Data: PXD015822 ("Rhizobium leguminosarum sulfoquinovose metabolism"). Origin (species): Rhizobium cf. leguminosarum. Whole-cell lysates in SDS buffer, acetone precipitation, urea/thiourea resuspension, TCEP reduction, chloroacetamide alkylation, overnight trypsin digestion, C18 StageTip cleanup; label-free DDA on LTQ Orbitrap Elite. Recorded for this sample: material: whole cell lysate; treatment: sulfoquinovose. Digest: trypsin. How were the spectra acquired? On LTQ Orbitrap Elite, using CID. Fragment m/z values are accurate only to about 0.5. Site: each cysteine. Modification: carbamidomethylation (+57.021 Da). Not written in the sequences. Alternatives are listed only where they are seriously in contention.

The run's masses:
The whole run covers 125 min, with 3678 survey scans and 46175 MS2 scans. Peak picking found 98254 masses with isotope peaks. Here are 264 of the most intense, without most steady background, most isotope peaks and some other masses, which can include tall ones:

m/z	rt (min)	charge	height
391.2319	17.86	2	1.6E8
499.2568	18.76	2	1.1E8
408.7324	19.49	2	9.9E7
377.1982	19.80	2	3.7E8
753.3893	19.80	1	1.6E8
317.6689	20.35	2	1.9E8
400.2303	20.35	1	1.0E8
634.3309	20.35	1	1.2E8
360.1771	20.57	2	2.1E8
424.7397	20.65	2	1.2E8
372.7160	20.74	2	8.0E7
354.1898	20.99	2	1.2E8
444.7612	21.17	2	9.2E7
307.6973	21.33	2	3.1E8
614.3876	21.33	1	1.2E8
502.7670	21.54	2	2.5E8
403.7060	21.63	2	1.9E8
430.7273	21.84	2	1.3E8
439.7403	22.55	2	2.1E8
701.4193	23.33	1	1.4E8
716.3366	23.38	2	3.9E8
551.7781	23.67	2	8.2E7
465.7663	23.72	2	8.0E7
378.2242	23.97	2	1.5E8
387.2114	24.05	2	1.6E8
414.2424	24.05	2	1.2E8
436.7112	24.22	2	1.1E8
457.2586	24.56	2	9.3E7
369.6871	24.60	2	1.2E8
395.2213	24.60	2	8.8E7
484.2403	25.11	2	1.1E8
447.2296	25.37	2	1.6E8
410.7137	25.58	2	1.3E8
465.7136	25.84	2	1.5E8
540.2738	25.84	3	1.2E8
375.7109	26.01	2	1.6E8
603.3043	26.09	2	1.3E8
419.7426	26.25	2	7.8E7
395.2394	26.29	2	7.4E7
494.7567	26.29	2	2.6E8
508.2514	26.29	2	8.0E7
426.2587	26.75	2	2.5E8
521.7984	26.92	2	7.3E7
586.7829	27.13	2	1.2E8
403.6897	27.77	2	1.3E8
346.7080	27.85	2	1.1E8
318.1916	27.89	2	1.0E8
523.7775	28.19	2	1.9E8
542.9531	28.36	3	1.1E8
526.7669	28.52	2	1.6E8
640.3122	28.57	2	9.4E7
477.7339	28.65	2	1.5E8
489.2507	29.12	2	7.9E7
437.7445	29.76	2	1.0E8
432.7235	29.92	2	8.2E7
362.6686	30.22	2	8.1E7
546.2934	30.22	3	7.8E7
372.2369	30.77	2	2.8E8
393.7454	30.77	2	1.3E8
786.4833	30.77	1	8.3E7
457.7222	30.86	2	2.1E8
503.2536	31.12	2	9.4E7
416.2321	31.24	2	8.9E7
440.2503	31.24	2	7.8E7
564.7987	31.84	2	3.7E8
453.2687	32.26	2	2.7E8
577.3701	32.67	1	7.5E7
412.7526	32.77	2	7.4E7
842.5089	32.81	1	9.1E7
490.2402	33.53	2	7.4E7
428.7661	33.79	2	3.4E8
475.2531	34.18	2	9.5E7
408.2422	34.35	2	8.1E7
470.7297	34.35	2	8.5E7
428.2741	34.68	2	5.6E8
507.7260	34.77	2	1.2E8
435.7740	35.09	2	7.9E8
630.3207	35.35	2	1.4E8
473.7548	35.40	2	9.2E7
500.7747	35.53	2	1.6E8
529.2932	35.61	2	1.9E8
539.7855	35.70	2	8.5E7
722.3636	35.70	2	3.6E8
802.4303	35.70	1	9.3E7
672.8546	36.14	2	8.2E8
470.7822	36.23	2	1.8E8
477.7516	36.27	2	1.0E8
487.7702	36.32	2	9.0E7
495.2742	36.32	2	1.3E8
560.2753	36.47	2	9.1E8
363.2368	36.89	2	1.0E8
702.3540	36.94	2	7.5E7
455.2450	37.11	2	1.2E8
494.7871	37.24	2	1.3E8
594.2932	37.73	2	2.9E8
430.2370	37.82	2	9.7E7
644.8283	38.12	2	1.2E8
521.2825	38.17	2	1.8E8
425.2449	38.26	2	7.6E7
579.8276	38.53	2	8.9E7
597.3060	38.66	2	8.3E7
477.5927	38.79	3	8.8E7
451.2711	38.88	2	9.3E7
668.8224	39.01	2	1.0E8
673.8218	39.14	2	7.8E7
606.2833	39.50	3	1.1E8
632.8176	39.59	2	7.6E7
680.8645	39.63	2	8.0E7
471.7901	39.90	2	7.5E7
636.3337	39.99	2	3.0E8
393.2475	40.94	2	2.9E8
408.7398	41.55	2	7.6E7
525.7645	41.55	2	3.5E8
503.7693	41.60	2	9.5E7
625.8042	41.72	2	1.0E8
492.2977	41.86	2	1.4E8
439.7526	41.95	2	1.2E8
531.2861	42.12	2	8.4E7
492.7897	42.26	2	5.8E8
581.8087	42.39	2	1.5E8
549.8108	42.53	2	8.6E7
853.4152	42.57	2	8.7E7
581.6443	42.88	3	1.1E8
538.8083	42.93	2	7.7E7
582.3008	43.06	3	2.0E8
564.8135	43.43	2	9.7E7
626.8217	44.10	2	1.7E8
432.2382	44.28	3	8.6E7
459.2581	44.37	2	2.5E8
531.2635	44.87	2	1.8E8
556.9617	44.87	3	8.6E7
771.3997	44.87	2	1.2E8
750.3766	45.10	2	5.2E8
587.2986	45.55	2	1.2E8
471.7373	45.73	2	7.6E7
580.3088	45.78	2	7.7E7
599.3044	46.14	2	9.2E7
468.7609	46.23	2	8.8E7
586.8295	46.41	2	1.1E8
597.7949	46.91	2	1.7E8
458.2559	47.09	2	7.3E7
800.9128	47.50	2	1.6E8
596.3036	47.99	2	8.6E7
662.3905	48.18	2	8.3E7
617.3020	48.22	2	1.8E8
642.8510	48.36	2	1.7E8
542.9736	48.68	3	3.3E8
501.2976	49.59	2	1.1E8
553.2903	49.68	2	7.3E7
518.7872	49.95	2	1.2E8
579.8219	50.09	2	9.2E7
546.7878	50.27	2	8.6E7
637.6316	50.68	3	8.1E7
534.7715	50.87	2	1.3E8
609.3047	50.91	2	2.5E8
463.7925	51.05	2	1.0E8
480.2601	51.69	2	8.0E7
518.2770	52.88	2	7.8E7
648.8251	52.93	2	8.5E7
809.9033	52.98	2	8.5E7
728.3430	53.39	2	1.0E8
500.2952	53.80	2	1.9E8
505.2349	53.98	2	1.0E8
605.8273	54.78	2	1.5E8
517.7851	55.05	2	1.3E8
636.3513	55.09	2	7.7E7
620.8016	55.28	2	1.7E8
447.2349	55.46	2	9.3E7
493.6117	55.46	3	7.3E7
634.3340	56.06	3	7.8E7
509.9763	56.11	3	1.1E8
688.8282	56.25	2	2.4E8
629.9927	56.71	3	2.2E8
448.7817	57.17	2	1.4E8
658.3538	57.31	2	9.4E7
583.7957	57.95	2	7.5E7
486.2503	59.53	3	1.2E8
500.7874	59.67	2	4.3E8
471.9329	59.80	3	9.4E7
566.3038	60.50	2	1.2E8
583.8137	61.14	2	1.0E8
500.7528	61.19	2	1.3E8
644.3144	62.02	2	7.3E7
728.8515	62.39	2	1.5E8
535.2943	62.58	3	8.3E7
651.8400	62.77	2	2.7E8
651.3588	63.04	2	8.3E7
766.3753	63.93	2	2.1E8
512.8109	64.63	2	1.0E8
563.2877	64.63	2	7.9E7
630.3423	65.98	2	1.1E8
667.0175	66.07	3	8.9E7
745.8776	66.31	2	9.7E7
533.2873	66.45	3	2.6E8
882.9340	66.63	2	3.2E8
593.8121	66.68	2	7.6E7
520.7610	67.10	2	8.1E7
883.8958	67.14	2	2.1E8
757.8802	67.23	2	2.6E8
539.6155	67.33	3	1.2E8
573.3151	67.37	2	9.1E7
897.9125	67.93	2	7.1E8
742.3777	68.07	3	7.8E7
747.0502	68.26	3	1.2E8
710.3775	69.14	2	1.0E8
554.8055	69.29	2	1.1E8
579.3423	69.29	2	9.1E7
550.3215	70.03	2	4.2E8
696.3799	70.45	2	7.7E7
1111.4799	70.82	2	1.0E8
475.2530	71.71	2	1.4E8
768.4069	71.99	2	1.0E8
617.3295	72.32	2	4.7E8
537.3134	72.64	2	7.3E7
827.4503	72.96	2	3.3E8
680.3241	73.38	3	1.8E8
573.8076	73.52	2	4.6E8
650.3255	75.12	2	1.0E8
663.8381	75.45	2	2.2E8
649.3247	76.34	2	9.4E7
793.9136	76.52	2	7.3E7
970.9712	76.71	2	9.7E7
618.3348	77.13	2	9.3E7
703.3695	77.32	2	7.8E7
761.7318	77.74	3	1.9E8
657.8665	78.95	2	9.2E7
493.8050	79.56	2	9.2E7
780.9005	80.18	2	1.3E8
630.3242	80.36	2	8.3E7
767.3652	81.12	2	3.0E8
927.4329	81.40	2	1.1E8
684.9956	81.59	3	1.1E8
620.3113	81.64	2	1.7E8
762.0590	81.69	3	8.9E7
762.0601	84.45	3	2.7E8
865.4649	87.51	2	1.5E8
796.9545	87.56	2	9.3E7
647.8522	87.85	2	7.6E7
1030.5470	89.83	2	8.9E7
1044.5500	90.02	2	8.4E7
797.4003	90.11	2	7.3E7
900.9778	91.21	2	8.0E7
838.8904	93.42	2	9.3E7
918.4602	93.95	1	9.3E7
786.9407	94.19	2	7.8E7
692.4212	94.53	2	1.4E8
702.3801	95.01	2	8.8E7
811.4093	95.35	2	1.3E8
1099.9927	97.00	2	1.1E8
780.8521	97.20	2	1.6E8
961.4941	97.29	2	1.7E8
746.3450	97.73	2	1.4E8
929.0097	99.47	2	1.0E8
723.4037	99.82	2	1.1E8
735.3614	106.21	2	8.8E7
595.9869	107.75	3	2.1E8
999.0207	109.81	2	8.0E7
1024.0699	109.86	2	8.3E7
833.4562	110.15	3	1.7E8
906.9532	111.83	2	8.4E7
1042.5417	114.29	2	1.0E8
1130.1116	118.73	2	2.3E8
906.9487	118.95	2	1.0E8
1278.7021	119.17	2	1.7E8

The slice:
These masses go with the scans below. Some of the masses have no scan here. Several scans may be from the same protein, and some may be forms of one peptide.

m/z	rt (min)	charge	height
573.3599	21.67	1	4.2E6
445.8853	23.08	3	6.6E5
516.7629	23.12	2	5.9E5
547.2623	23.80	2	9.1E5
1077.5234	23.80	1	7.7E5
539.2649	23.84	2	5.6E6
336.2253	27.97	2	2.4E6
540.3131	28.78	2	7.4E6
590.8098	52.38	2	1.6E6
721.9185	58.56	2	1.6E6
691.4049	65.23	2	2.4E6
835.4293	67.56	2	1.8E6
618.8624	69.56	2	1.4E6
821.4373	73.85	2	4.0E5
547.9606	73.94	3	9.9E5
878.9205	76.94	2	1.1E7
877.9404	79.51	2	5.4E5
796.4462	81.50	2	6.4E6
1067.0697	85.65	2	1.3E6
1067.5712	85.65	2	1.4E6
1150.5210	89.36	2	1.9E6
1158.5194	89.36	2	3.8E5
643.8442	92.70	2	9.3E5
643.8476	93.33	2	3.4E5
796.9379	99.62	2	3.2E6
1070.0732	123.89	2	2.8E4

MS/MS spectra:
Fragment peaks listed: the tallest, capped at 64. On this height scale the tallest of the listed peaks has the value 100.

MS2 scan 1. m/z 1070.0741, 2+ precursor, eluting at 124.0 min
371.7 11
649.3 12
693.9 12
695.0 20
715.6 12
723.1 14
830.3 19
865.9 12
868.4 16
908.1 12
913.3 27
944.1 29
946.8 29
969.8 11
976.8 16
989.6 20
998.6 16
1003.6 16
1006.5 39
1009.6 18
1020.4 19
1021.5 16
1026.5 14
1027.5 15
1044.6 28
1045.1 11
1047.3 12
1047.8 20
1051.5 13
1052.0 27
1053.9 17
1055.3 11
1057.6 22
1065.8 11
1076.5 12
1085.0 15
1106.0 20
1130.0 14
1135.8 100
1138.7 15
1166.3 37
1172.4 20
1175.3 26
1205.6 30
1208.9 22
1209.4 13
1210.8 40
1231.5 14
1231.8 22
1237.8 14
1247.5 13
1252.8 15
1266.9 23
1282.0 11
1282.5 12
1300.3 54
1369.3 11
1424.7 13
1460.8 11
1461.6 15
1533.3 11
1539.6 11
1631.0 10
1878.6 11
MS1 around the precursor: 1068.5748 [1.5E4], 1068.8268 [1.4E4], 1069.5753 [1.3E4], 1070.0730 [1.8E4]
Candidates, best first: none found

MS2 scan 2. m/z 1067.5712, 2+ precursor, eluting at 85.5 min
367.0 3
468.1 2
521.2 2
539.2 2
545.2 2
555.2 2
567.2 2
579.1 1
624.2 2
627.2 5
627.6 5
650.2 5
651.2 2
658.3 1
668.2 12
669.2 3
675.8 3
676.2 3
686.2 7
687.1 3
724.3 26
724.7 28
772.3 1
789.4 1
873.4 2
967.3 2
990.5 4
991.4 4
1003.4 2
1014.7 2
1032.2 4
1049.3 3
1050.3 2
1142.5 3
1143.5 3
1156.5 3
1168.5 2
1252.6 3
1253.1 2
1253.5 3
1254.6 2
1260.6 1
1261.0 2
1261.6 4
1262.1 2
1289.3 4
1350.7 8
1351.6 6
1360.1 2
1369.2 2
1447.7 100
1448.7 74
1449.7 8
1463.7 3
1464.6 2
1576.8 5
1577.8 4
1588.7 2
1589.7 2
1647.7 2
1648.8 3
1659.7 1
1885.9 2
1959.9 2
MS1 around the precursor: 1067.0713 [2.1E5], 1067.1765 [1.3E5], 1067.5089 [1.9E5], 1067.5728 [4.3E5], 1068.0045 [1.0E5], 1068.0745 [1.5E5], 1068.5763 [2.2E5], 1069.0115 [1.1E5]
Candidates, best first:
  TSILAAEPPPPGETGAVAWIR isolated at M+1 (confident)
Fragment matches: b6-H2O (539.2) | b7-H2O (668.2) | b7-H2O isotope (669.2) | y13(2+) (675.8) | b7 (686.2) | b7 isotope (687.1) | y14(2+) (724.7) | y8 (873.4) | y11 (1156.5) | y12 (1253.5) | y12 isotope (1254.6) | b13 (1260.6) | y13 (1350.7) | y13 isotope (1351.6) | y14 (1447.7) | y14 isotope (1448.7) | y15 (1576.8) | y15 isotope (1577.8) | b17 (1588.7) | b17 isotope (1589.7)

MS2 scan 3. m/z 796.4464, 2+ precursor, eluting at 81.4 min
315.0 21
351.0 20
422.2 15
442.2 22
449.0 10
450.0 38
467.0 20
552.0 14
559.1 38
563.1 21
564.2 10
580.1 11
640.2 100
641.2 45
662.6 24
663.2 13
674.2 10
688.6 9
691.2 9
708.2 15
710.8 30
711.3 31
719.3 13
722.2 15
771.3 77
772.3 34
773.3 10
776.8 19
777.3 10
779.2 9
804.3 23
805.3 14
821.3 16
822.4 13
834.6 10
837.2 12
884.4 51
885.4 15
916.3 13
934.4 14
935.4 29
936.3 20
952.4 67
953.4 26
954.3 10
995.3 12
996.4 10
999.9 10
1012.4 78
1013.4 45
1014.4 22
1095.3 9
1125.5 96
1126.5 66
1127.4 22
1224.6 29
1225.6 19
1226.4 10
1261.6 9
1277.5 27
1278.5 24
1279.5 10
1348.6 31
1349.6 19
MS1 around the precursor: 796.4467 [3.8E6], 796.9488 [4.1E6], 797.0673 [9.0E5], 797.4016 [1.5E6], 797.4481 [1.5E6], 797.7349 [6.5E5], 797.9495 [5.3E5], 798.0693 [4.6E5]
Candidates, best first:
  NGPVVIQLMPEVAPK (confident)
Fragment matches: y3 (315.0) | b4-NH3 (351.0) | b5-NH3 (450.0) | b5 (467.0) | b6-NH3 or y10(2+) (563.1) | b6 (580.1) | y6 (640.2) | y6 isotope (641.2) | b7-NH3 (691.2) | b7 (708.2) | y13(2+) (711.3) | y7 (771.3) | y7 isotope (772.3) | b8-NH3 (804.3) | b8-NH3 isotope (805.3) | b8 (821.3) | y8 (884.4) | y8 isotope (885.4) | b9-H2O (934.4) | b9-NH3 (935.4) | b9-NH3 isotope (936.3) | b9 (952.4) | b9 isotope (953.4) | y9 (1012.4) | y9 isotope (1013.4) | y10 (1125.5) | y10 isotope (1126.5) | y11 (1224.6) | y11 isotope (1225.6) | b12 (1277.5) | b12 isotope (1278.5) | b13 (1348.6) | b13 isotope (1349.6)

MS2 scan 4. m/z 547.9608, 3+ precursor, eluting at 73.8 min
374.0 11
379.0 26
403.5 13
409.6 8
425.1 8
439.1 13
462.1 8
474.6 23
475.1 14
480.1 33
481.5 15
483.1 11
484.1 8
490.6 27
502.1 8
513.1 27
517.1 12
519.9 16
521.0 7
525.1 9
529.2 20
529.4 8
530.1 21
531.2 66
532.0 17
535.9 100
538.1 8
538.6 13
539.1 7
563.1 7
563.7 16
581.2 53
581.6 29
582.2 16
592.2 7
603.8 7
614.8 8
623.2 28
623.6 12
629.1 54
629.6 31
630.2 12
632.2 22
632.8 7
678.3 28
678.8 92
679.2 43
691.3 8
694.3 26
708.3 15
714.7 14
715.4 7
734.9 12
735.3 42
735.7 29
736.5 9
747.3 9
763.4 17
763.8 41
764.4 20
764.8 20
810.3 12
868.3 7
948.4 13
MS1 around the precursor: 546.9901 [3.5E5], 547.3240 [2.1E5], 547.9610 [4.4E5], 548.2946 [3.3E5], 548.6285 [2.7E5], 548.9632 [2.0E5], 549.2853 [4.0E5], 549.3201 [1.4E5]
Candidates, best first:
  AHIAQAVDAALTTFGR (confident)
Fragment matches: y3 (379.0) | y8-H2O(2+) (409.6) | b9(2+) (439.1) | b10(2+) (474.6) | y4 (480.1) | b11(2+) (531.2) | y5-H2O (563.1) | y5 (581.2) | b6 (592.2) | b13(2+) (632.2) | b7 (691.3) | y6 (694.3) | y7-H2O (747.3) | b10 (948.4)

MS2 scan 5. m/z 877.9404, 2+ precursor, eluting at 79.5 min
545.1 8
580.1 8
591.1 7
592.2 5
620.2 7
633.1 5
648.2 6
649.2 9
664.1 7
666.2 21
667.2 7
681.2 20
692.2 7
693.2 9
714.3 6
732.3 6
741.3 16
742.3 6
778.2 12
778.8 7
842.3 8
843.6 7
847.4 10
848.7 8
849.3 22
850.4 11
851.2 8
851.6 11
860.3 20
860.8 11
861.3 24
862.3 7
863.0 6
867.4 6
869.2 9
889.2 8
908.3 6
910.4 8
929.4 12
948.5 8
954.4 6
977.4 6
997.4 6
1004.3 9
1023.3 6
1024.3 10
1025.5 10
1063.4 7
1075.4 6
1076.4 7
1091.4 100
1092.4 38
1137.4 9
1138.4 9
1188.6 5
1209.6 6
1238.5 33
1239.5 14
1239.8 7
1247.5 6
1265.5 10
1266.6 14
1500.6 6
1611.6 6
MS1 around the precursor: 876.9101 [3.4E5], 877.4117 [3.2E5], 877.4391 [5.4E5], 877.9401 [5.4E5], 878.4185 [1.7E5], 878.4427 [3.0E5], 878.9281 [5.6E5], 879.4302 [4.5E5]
Candidates, best first: not identified

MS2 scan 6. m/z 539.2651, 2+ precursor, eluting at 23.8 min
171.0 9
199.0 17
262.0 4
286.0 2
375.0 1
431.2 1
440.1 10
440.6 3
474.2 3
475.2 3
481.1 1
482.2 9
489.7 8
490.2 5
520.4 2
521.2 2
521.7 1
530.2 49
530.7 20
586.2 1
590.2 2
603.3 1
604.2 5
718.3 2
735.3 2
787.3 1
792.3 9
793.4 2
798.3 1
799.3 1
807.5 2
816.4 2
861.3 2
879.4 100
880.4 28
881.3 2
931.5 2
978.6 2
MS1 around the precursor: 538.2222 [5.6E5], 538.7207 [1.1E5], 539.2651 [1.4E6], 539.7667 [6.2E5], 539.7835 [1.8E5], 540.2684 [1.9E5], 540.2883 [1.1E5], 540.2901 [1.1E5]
Candidates, best first:
  VVSGMENVDK (confident)
Fragment matches: a2 (171.0) | b2 (199.0) | y2 (262.0) | b3 (286.0) | y8(2+) (440.1) | b5 (474.2) | y9(2+) (489.7) | precursor-H2O(2+) (530.2) | y5 (604.2) | y7 (792.3) | y7 isotope (793.4) | b8 (816.4) | y8 (879.4) | y8 isotope (880.4)

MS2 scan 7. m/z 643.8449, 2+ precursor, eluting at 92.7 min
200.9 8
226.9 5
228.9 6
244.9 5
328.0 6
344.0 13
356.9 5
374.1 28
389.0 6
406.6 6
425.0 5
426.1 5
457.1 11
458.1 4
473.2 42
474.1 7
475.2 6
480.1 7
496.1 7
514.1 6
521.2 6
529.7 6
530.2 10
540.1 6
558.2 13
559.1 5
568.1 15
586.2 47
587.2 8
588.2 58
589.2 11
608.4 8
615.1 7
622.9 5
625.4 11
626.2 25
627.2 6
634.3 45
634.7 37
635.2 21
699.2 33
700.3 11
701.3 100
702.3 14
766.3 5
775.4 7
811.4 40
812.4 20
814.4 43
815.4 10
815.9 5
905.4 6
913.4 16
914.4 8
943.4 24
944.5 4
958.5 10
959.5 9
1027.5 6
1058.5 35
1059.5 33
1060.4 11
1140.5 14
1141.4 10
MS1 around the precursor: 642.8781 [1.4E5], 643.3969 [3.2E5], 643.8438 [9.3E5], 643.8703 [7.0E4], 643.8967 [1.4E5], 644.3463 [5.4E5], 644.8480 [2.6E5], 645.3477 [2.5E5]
Candidates, best first:
  DLDEILDVNIK (confident)
Fragment matches: a2 (200.9) | b2 (228.9) | b3 (344.0) | y3 (374.1) | y4 (473.2) | y4 isotope (474.1) | y9(2+) (530.2) | a5 (558.2) | b5-H2O (568.1) | b5 (586.2) | b5 isotope (587.2) | y5 (588.2) | y5 isotope (589.2) | precursor-H2O(2+) (634.7) | b6 (699.2) | b6 isotope (700.3) | y6 (701.3) | y6 isotope (702.3) | y7 (814.4) | y7 isotope (815.4) | b8 (913.4) | b8 isotope (914.4) | y8 (943.4) | y8 isotope (944.5) | b9 (1027.5) | y9 (1058.5) | b10 (1140.5) | b10 isotope (1141.4)

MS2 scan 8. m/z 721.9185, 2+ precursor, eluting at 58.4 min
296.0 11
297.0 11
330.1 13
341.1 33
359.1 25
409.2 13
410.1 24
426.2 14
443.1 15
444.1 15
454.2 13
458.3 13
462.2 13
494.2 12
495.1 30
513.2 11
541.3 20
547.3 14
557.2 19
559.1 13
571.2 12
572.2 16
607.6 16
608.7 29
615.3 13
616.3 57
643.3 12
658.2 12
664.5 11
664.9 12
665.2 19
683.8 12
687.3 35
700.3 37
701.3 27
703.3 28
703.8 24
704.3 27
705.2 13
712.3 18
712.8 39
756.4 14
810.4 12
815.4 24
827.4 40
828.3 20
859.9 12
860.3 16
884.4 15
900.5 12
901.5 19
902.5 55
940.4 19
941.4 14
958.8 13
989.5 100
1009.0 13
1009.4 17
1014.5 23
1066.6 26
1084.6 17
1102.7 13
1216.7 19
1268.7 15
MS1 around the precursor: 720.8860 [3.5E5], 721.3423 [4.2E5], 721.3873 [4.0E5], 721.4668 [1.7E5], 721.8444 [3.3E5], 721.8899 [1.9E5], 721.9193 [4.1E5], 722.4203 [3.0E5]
Candidates, best first:
  IINISSQAGTVALR (confident)
Fragment matches: b3 (341.1) | y3 (359.1) | a4 (426.2) | b4 (454.2) | y4 (458.3) | a5 (513.2) | b5 (541.3) | y6 (616.3) | y7 (687.3) | precursor-H2O(2+) (712.8) | b7 (756.4) | b8-NH3 (810.4) | y8 (815.4) | b8 (827.4) | b8 isotope (828.3) | b9 (884.4) | y9 (902.5) | y10 (989.5) | b11-H2O (1066.6) | b11 (1084.6) | y11 (1102.7) | y12 (1216.7) | b13 (1268.7)

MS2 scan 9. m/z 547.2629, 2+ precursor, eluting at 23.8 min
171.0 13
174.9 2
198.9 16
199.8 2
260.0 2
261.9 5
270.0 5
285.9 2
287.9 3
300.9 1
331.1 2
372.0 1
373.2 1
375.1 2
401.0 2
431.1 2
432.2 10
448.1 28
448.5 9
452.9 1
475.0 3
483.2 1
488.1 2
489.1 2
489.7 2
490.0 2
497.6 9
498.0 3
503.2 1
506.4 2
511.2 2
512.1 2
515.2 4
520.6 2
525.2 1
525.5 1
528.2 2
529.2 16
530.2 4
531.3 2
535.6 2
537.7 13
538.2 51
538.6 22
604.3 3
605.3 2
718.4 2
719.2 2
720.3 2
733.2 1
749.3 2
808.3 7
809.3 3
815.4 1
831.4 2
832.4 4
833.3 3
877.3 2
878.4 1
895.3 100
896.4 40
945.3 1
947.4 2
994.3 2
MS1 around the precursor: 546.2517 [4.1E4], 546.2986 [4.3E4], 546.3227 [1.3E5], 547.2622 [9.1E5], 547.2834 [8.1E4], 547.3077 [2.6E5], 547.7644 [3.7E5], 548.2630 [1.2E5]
Relative to scan 6, this peptide measures about 16.00 Da heavier. Shared peaks include scan 6's b2 and y5. Moved by the same mass, divided by the ion's charge: scan 6's b8 to 832.4, y7 to 808.3, y8 to 895.3, y8(2+) to 448.1, y9(2+) to 497.6.
Candidates, best first:
  VVSGM[Oxidation]ENVDK (confident)
Fragment matches: a2 (171.0) | b2 (198.9) | y8(2+) (448.1) | y9(2+) (497.6) | precursor-H2O(2+) (538.2) | y5 (604.3) | y7 (808.3) | y7 isotope (809.3) | b8 (832.4) | y8 (895.3) | y8 isotope (896.4) | b9 (947.4)

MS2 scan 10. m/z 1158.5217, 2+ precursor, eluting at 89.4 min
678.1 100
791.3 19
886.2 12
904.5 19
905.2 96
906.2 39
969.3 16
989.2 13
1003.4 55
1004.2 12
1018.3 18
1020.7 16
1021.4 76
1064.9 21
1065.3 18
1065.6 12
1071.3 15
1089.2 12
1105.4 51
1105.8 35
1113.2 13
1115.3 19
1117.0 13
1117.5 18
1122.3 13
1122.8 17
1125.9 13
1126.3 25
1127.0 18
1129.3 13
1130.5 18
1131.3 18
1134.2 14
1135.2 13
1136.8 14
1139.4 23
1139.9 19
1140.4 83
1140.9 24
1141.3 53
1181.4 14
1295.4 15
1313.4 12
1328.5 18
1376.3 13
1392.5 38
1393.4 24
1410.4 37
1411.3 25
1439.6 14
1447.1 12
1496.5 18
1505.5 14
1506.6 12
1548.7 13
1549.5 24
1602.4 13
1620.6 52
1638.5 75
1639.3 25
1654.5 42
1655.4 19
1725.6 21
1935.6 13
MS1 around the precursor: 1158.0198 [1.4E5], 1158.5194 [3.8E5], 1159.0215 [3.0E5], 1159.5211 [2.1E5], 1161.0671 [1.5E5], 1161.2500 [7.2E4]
Candidates, best first:
  GFDASLAGTGSSDM[Oxidation]PDIPAEFSK (fairly confident)
Fragment matches: y6 (678.1) | y7 (791.3) | y9 (1003.4) | y9 isotope (1004.2) | b14-H2O (1295.4) | b14 (1313.4) | b15-H2O (1392.5) | b15-H2O isotope (1393.4) | b15 (1410.4) | b15 isotope (1411.3) | y13 (1439.6) | y14 (1496.5) | b17-H2O (1620.6) | b17 (1638.5) | y16 (1654.5) | y16 isotope (1655.4) | y17 (1725.6) | b20 (1935.6)

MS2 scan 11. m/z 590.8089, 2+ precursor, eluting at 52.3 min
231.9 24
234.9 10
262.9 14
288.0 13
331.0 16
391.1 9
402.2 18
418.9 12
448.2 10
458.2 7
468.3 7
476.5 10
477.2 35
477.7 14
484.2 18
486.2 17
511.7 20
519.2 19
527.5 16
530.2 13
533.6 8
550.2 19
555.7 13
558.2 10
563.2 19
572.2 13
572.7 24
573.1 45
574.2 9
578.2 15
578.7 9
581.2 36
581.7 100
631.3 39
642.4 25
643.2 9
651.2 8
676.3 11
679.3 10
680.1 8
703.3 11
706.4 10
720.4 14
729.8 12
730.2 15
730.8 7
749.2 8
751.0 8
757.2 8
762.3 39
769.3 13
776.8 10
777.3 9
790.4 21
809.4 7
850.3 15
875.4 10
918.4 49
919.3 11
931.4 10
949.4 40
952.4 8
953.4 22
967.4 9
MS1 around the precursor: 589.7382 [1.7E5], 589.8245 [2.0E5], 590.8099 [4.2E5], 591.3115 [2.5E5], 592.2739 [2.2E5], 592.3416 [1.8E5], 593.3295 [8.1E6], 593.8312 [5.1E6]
Candidates, best first:
  GTFLMTQAVGR (confident)
Fragment matches: y2 (231.9) | b3-H2O (288.0) | y3 (331.0) | a4 (391.1) | y4 (402.2) | y9(2+) (511.7) | y5 (530.2) | b5 (550.2) | precursor-H2O(2+) (581.7) | y6 (631.3) | b6 (651.2) | y7 (762.3) | b8 (850.3) | y8 (875.4) | b9-H2O (931.4) | b9 (949.4)

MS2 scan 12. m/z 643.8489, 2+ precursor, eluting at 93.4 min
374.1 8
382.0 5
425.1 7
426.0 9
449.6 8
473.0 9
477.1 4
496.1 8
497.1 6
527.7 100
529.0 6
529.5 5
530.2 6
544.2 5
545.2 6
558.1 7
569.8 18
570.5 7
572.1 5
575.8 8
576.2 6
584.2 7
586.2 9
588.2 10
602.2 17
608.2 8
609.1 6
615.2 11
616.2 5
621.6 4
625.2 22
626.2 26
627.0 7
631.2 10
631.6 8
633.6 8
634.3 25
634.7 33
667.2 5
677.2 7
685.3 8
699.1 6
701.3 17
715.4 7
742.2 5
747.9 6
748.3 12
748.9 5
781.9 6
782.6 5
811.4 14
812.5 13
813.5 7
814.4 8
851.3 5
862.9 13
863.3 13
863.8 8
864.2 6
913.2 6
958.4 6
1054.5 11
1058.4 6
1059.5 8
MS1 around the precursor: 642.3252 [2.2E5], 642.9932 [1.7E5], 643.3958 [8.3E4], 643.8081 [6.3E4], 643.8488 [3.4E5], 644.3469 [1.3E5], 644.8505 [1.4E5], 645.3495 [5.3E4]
The same precursor as scan 7. Shared peaks include that scan's b5, b6, b8, y3, y5, y6 and y9.
Candidates, best first:
  DLDEILDVNIK (tentative)
  MTPELLGAWLR (doubtful)
Fragment matches (top candidate): y3 (374.1) | b4 or y4 (473.0) | b5 (586.2) | y5 (588.2) | precursor-H2O(2+) (634.7) | b6 (699.1) | y6 (701.3) | b8 (913.2) | y9 (1058.4)

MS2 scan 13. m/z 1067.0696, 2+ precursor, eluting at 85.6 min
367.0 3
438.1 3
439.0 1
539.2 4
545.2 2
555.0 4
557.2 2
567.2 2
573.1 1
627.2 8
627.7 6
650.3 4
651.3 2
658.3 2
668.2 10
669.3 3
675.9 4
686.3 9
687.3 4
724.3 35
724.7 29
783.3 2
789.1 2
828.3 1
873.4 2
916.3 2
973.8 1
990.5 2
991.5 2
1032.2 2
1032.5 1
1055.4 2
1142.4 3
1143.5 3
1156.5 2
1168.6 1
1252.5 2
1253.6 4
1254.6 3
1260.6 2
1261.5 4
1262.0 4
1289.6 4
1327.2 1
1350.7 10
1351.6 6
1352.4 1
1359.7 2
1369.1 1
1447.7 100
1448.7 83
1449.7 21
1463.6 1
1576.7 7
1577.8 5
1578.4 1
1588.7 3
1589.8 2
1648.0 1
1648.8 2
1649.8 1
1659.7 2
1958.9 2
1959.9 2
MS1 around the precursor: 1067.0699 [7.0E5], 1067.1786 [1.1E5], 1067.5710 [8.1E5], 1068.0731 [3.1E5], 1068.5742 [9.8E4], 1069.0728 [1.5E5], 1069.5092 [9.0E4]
Candidates, best first:
  TSILAAEPPPPGETGAVAWIR (confident)
Fragment matches: b6-H2O (539.2) | y4 (545.2) | b7-H2O (668.2) | y13(2+) (675.9) | b7 (686.3) | b7 isotope (687.3) | y14(2+) (724.3) | y8 (873.4) | y11 (1156.5) | y12 (1253.6) | y12 isotope (1254.6) | b13 (1260.6) | y13 (1350.7) | y13 isotope (1351.6) | y14 (1447.7) | y14 isotope (1448.7) | y15 (1576.7) | y15 isotope (1577.8) | b17 (1588.7) | b17 isotope (1589.8)

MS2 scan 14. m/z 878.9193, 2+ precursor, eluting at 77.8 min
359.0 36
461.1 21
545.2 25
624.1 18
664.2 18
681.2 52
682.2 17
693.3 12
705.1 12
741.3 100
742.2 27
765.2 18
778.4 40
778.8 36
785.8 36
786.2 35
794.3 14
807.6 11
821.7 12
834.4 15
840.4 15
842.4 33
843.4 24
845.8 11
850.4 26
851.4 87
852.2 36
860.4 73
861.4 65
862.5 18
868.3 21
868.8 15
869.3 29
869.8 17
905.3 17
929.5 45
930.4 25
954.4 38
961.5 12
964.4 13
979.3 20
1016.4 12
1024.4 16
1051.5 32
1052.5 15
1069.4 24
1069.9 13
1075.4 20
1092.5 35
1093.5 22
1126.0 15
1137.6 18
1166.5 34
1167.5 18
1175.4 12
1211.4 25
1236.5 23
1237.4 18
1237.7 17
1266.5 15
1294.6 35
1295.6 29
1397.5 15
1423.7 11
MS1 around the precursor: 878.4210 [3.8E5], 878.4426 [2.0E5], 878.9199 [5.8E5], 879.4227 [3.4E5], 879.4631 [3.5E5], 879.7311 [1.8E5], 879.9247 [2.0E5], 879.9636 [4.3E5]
Candidates, best first:
  GQFEGADSLGLGYWQK isolated at M+1 (confident)
Fragment matches: y3 (461.1) | y4 (624.1) | y5 (681.2) | y5 isotope (682.2) | b7 (705.1) | y14(2+) (785.8) | y6 (794.3) | y7-NH3 (834.4) | y7 (851.4) | y7 isotope (852.2) | precursor-H2O(2+) (869.3) | b9 (905.3) | y8 (964.4) | y9 (1051.5) | y9 isotope (1052.5) | b11 (1075.4) | y10 (1166.5) | y10 isotope (1167.5) | y12 (1294.6) | y13 (1423.7)

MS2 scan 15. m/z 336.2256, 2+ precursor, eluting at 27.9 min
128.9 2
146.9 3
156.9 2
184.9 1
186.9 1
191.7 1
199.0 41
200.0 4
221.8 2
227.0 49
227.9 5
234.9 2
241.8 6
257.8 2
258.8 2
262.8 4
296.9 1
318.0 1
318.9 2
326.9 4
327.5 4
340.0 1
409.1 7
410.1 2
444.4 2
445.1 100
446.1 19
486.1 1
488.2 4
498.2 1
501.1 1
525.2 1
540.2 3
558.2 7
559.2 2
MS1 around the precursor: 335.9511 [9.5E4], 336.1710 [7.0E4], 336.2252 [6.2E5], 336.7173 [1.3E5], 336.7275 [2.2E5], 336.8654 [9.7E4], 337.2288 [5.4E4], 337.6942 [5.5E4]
Candidates, best first: no confident match

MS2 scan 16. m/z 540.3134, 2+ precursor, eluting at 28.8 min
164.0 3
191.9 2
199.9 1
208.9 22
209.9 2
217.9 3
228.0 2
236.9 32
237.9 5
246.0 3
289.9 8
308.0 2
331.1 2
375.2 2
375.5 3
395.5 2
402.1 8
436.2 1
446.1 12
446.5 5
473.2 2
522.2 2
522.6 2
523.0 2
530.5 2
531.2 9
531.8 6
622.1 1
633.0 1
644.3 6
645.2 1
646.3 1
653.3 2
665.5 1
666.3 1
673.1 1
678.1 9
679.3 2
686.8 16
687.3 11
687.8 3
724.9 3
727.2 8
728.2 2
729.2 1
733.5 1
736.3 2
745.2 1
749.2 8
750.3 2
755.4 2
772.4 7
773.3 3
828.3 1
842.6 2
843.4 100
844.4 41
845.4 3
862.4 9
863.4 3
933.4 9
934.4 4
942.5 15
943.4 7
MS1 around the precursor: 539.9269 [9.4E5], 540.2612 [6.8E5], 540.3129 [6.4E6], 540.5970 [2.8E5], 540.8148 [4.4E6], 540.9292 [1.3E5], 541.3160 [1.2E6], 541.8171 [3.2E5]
Candidates, best first:
  HVAQIEALAK (confident)
Fragment matches: y2 (217.9) | b2 (236.9) | y3 (331.1) | y4 (402.1) | y6 (644.3) | y6 isotope (645.2) | b6 (678.1) | b6 isotope (679.3) | b7 (749.2) | b7 isotope (750.3) | y7 (772.4) | y7 isotope (773.3) | y8 (843.4) | y8 isotope (844.4) | b8 (862.4) | b8 isotope (863.4) | b9 (933.4) | b9 isotope (934.4) | y9 (942.5) | y9 isotope (943.4)

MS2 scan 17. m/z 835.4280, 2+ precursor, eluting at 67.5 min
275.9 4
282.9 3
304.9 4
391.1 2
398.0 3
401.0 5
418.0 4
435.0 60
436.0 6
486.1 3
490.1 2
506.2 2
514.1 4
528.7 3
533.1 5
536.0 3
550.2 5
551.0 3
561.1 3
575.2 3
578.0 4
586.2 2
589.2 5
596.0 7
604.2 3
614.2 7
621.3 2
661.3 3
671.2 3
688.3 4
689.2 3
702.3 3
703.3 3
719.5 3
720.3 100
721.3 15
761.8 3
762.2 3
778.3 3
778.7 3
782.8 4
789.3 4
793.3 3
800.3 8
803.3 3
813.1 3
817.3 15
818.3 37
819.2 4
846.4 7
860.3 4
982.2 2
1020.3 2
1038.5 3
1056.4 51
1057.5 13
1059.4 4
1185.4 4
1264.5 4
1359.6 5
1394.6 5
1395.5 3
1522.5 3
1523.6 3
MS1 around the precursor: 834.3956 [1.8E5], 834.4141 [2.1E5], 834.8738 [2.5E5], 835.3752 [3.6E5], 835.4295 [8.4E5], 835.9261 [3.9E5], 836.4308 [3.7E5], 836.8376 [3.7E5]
Candidates, best first:
  YFSSEPIGTVVVDTR (confident)
Fragment matches: y2 (275.9) | y3 (391.1) | b3 (398.0) | y4 (490.1) | y10(2+) (528.7) | a5 (586.2) | y5 (589.2) | b5-H2O (596.0) | b5 (614.2) | y6 (688.3) | y7 (789.3) | y8 (846.4) | b9 (982.2) | y10-H2O (1038.5) | y10 (1056.4) | y10 isotope (1057.5) | y11 (1185.4) | y13 (1359.6) | b13 (1394.6) | b13 isotope (1395.5)

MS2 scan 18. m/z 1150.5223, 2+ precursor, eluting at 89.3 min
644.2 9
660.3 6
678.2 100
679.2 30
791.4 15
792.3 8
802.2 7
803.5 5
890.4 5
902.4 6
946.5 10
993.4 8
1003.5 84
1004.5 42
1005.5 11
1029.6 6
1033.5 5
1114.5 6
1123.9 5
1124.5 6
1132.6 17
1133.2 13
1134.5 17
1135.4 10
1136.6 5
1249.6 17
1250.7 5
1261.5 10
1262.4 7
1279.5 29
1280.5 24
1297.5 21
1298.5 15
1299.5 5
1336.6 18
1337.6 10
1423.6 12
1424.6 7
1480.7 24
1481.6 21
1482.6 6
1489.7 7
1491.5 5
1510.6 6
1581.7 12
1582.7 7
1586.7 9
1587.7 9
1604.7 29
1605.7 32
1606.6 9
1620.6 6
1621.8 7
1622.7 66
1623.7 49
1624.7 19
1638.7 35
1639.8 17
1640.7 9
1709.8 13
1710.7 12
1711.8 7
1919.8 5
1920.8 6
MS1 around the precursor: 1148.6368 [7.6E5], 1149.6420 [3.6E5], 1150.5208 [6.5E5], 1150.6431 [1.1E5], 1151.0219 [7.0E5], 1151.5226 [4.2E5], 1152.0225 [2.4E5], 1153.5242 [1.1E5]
Relative to scan 10, the neutral mass is about 16.00 Da lighter. Shared peaks include that scan's y6 and y9. Moved by the same mass: scan 10's b14 to 1297.5, b17 to 1622.7, b20 to 1919.8, y13 to 1423.6, y14 to 1480.7.
Candidates, best first:
  GFDASLAGTGSSDMPDIPAEFSK (confident)
Fragment matches: b7-H2O (644.2) | y6-H2O (660.3) | y6 (678.2) | y6 isotope (679.2) | y7 or y15(2+) (791.4) | b9-H2O (802.2) | b11-H2O or y19-H2O(2+) (946.5) | y9 (1003.5) | y9 isotope (1004.5) | b12-H2O (1033.5) | y10 (1134.5) | y10 isotope (1135.4) | y11 (1249.6) | y11 isotope (1250.7) | b14-H2O (1279.5) | b14-H2O isotope (1280.5) | b14 (1297.5) | b14 isotope (1298.5) | y12 (1336.6) | y12 isotope (1337.6) | y13 (1423.6) | y13 isotope (1424.6) | y14 (1480.7) | y14 isotope (1481.6) | b16-H2O (1491.5) | y15 (1581.7) | y15 isotope (1582.7) | b17-H2O (1604.7) | y16-H2O (1620.6) | b17 (1622.7) | b17 isotope (1623.7) | y16 (1638.7) | y16 isotope (1639.8) | y17 (1709.8) | y17 isotope (1710.7) | b20 (1919.8) | b20 isotope (1920.8)

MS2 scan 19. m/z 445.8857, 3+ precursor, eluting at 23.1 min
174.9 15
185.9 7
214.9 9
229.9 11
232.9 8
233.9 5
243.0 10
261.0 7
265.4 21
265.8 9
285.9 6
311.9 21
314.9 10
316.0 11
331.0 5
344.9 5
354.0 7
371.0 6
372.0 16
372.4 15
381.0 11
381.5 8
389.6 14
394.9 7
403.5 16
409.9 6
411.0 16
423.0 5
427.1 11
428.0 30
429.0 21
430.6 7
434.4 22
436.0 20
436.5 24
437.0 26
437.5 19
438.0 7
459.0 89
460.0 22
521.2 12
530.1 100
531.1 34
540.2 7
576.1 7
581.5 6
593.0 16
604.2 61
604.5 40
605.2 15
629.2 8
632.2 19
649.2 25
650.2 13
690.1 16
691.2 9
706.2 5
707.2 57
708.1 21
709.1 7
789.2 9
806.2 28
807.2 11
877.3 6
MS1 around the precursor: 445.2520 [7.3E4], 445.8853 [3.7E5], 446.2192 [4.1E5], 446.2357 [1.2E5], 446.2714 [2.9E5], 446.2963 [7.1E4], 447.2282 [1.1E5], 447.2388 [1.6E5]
Candidates, best first:
  KGEYDNVAFHR (confident)
Fragment matches: y1 (174.9) | b2 (185.9) | y2 (311.9) | b3 or y5(2+) (314.9) | b6(2+) (354.0) | y6(2+) (372.0) | b7(2+) (403.5) | y3 (459.0) | y4 (530.1) | y4 isotope (531.1) | b5 (593.0) | y10(2+) (604.2) | y5 (629.2) | b6 (707.2) | b6 isotope (708.1) | b7 (806.2) | b7 isotope (807.2) | b8 (877.3)

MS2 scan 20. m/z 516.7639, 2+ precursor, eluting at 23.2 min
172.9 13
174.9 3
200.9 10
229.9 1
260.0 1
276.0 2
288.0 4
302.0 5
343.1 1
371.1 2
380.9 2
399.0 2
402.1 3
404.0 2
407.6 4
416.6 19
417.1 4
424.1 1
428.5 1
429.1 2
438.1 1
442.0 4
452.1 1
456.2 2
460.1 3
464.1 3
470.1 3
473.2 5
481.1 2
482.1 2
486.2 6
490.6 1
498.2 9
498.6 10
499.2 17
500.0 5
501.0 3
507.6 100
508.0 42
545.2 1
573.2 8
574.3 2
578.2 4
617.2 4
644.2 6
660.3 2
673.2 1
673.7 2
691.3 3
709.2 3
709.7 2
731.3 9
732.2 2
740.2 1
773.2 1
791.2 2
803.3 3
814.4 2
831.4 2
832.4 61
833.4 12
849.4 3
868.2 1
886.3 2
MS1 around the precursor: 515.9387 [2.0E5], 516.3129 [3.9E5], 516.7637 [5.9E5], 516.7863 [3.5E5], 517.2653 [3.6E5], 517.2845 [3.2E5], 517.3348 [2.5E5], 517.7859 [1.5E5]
Candidates, best first: not identified

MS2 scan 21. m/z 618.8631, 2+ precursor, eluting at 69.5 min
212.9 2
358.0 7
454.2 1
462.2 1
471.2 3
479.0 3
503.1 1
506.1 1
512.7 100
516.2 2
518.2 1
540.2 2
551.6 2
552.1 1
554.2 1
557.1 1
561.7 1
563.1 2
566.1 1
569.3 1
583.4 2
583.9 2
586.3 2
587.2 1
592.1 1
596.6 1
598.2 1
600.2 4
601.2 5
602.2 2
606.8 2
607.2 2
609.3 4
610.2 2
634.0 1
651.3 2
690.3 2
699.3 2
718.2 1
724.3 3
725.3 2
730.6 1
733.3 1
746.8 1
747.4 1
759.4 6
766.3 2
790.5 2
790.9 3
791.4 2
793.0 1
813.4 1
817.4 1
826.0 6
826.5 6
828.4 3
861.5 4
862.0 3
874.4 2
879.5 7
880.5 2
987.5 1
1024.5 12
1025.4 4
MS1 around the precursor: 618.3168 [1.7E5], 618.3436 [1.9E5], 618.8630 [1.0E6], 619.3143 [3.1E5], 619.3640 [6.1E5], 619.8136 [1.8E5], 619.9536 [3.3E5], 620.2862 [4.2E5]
Candidates, best first:
  VLPVELDIPNK (confident)
Fragment matches: b2 (212.9) | y3 (358.0) | y4 (471.2) | y9(2+) (512.7) | y6 (699.3) | b7 (766.3) | y7 (828.4) | b8-H2O (861.5) | b8 (879.5) | b8 isotope (880.5) | y9 (1024.5) | y9 isotope (1025.4)

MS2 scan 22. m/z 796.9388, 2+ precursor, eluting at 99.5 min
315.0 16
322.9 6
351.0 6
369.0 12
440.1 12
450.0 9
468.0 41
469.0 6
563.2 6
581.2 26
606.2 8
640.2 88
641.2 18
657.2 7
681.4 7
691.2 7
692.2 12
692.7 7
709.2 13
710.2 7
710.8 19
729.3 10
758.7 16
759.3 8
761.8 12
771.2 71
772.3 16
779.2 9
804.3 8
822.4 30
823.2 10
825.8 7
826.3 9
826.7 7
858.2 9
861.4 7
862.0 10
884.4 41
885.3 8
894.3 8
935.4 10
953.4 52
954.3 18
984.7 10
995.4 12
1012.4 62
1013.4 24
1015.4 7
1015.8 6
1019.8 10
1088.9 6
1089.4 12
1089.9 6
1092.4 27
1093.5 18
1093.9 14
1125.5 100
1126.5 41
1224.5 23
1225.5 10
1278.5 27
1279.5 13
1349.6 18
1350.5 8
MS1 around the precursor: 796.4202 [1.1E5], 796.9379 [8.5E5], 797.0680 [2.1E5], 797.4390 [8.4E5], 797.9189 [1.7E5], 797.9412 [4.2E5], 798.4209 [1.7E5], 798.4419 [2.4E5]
Candidates, best first:
  DGPVVIQLMPEVAPK (confident)
Fragment matches: y3 (315.0) | b4-H2O (351.0) | b4 (369.0) | a5 (440.1) | b5-H2O (450.0) | b5 (468.0) | b5 isotope (469.0) | b6 (581.2) | y6 (640.2) | y6 isotope (641.2) | b7-H2O (691.2) | b7-NH3 (692.2) | b7 (709.2) | b7 isotope (710.2) | y13(2+) (710.8) | y7 (771.2) | y7 isotope (772.3) | b8-H2O (804.3) | b8 (822.4) | b8 isotope (823.2) | y8 (884.4) | y8 isotope (885.3) | b9-H2O (935.4) | b9 (953.4) | b9 isotope (954.3) | y9-NH3 (995.4) | y9 (1012.4) | y9 isotope (1013.4) | y10 (1125.5) | y10 isotope (1126.5) | y11 (1224.5) | y11 isotope (1225.5) | b12 (1278.5) | b12 isotope (1279.5) | b13 (1349.6) | b13 isotope (1350.5)

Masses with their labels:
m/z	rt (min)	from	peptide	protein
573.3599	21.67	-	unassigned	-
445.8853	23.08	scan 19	KGEYDNVAFHR	Peptidyl-prolyl cis-trans isomerase (A0A154II59)
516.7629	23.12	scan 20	unassigned	-
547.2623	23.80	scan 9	VVSGM[Oxidation]ENVDK	Peptidyl-prolyl cis-trans isomerase (A0A154II59)
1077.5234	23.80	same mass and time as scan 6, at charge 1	VVSGMENVDK	Peptidyl-prolyl cis-trans isomerase (A0A154II59)
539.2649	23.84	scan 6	VVSGMENVDK	Peptidyl-prolyl cis-trans isomerase (A0A154II59)
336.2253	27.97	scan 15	unassigned	-
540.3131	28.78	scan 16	HVAQIEALAK	Peptidyl-prolyl cis-trans isomerase (A0A154II59)
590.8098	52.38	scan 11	GTFLMTQAVGR	3-oxoacyl-ACP reductase (A0A154IGI5)
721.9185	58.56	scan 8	IINISSQAGTVALR	3-oxoacyl-ACP reductase (A0A154IGI5)
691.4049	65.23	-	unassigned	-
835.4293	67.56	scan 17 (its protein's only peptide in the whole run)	YFSSEPIGTVVVDTR	L,D-TPase catalytic domain-containing protein (A0A179BBX8) (rests on one peptide)
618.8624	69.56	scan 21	VLPVELDIPNK	3-oxoacyl-ACP reductase (A0A154IGI5)
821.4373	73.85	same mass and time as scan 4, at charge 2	AHIAQAVDAALTTFGR	3-oxoacyl-ACP reductase (A0A154IGI5)
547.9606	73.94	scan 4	AHIAQAVDAALTTFGR	3-oxoacyl-ACP reductase (A0A154IGI5)
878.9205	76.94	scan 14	GQFEGADSLGLGYWQK isolated at M+1	Amino acid ABC transporter permease (A0A7Y2R3W7)
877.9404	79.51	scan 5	unassigned	-
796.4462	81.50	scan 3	NGPVVIQLMPEVAPK	a variant or close relative of Peptidyl-prolyl cis-trans isomerase (A0A154II59)
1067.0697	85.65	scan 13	TSILAAEPPPPGETGAVAWIR	Amino acid ABC transporter permease (A0A7Y2R3W7)
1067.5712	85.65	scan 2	TSILAAEPPPPGETGAVAWIR isolated at M+1	Amino acid ABC transporter permease (A0A7Y2R3W7)
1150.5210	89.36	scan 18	GFDASLAGTGSSDMPDIPAEFSK	Peptidyl-prolyl cis-trans isomerase (A0A154II59)
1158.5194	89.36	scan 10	GFDASLAGTGSSDM[Oxidation]PDIPAEFSK	Peptidyl-prolyl cis-trans isomerase (A0A154II59)
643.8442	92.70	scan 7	DLDEILDVNIK	3-oxoacyl-ACP reductase (A0A154IGI5)
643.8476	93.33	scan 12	DLDEILDVNIK (uncertain)	3-oxoacyl-ACP reductase (A0A154IGI5), if the peptide is right
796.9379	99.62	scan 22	DGPVVIQLMPEVAPK	Peptidyl-prolyl cis-trans isomerase (A0A154II59)
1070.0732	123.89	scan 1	unassigned	-

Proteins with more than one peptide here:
- Scans 2, 13 and 14: 2 peptides of Amino acid ABC transporter permease (HLI17_11335, A0A7Y2R3W7, Rhizobium laguerreae). These scans cover residues 11-31 and 276-291 of its 384 residues.
- Scans 3, 6, 9, 10, 16, 18, 19 and 22: 6 peptides of Peptidyl-prolyl cis-trans isomerase (A4A59_19085, A0A154II59, Rhizobium leguminosarum) or of its close relatives.
- Scans 4, 7, 8, 11 and 21: 5 peptides of 3-oxoacyl-ACP reductase (A4A59_23665, A0A154IGI5, Rhizobium leguminosarum). These scans cover residues 63-89, 112-133 and 143-156 of its 256 residues. Scan 12 may belong here too.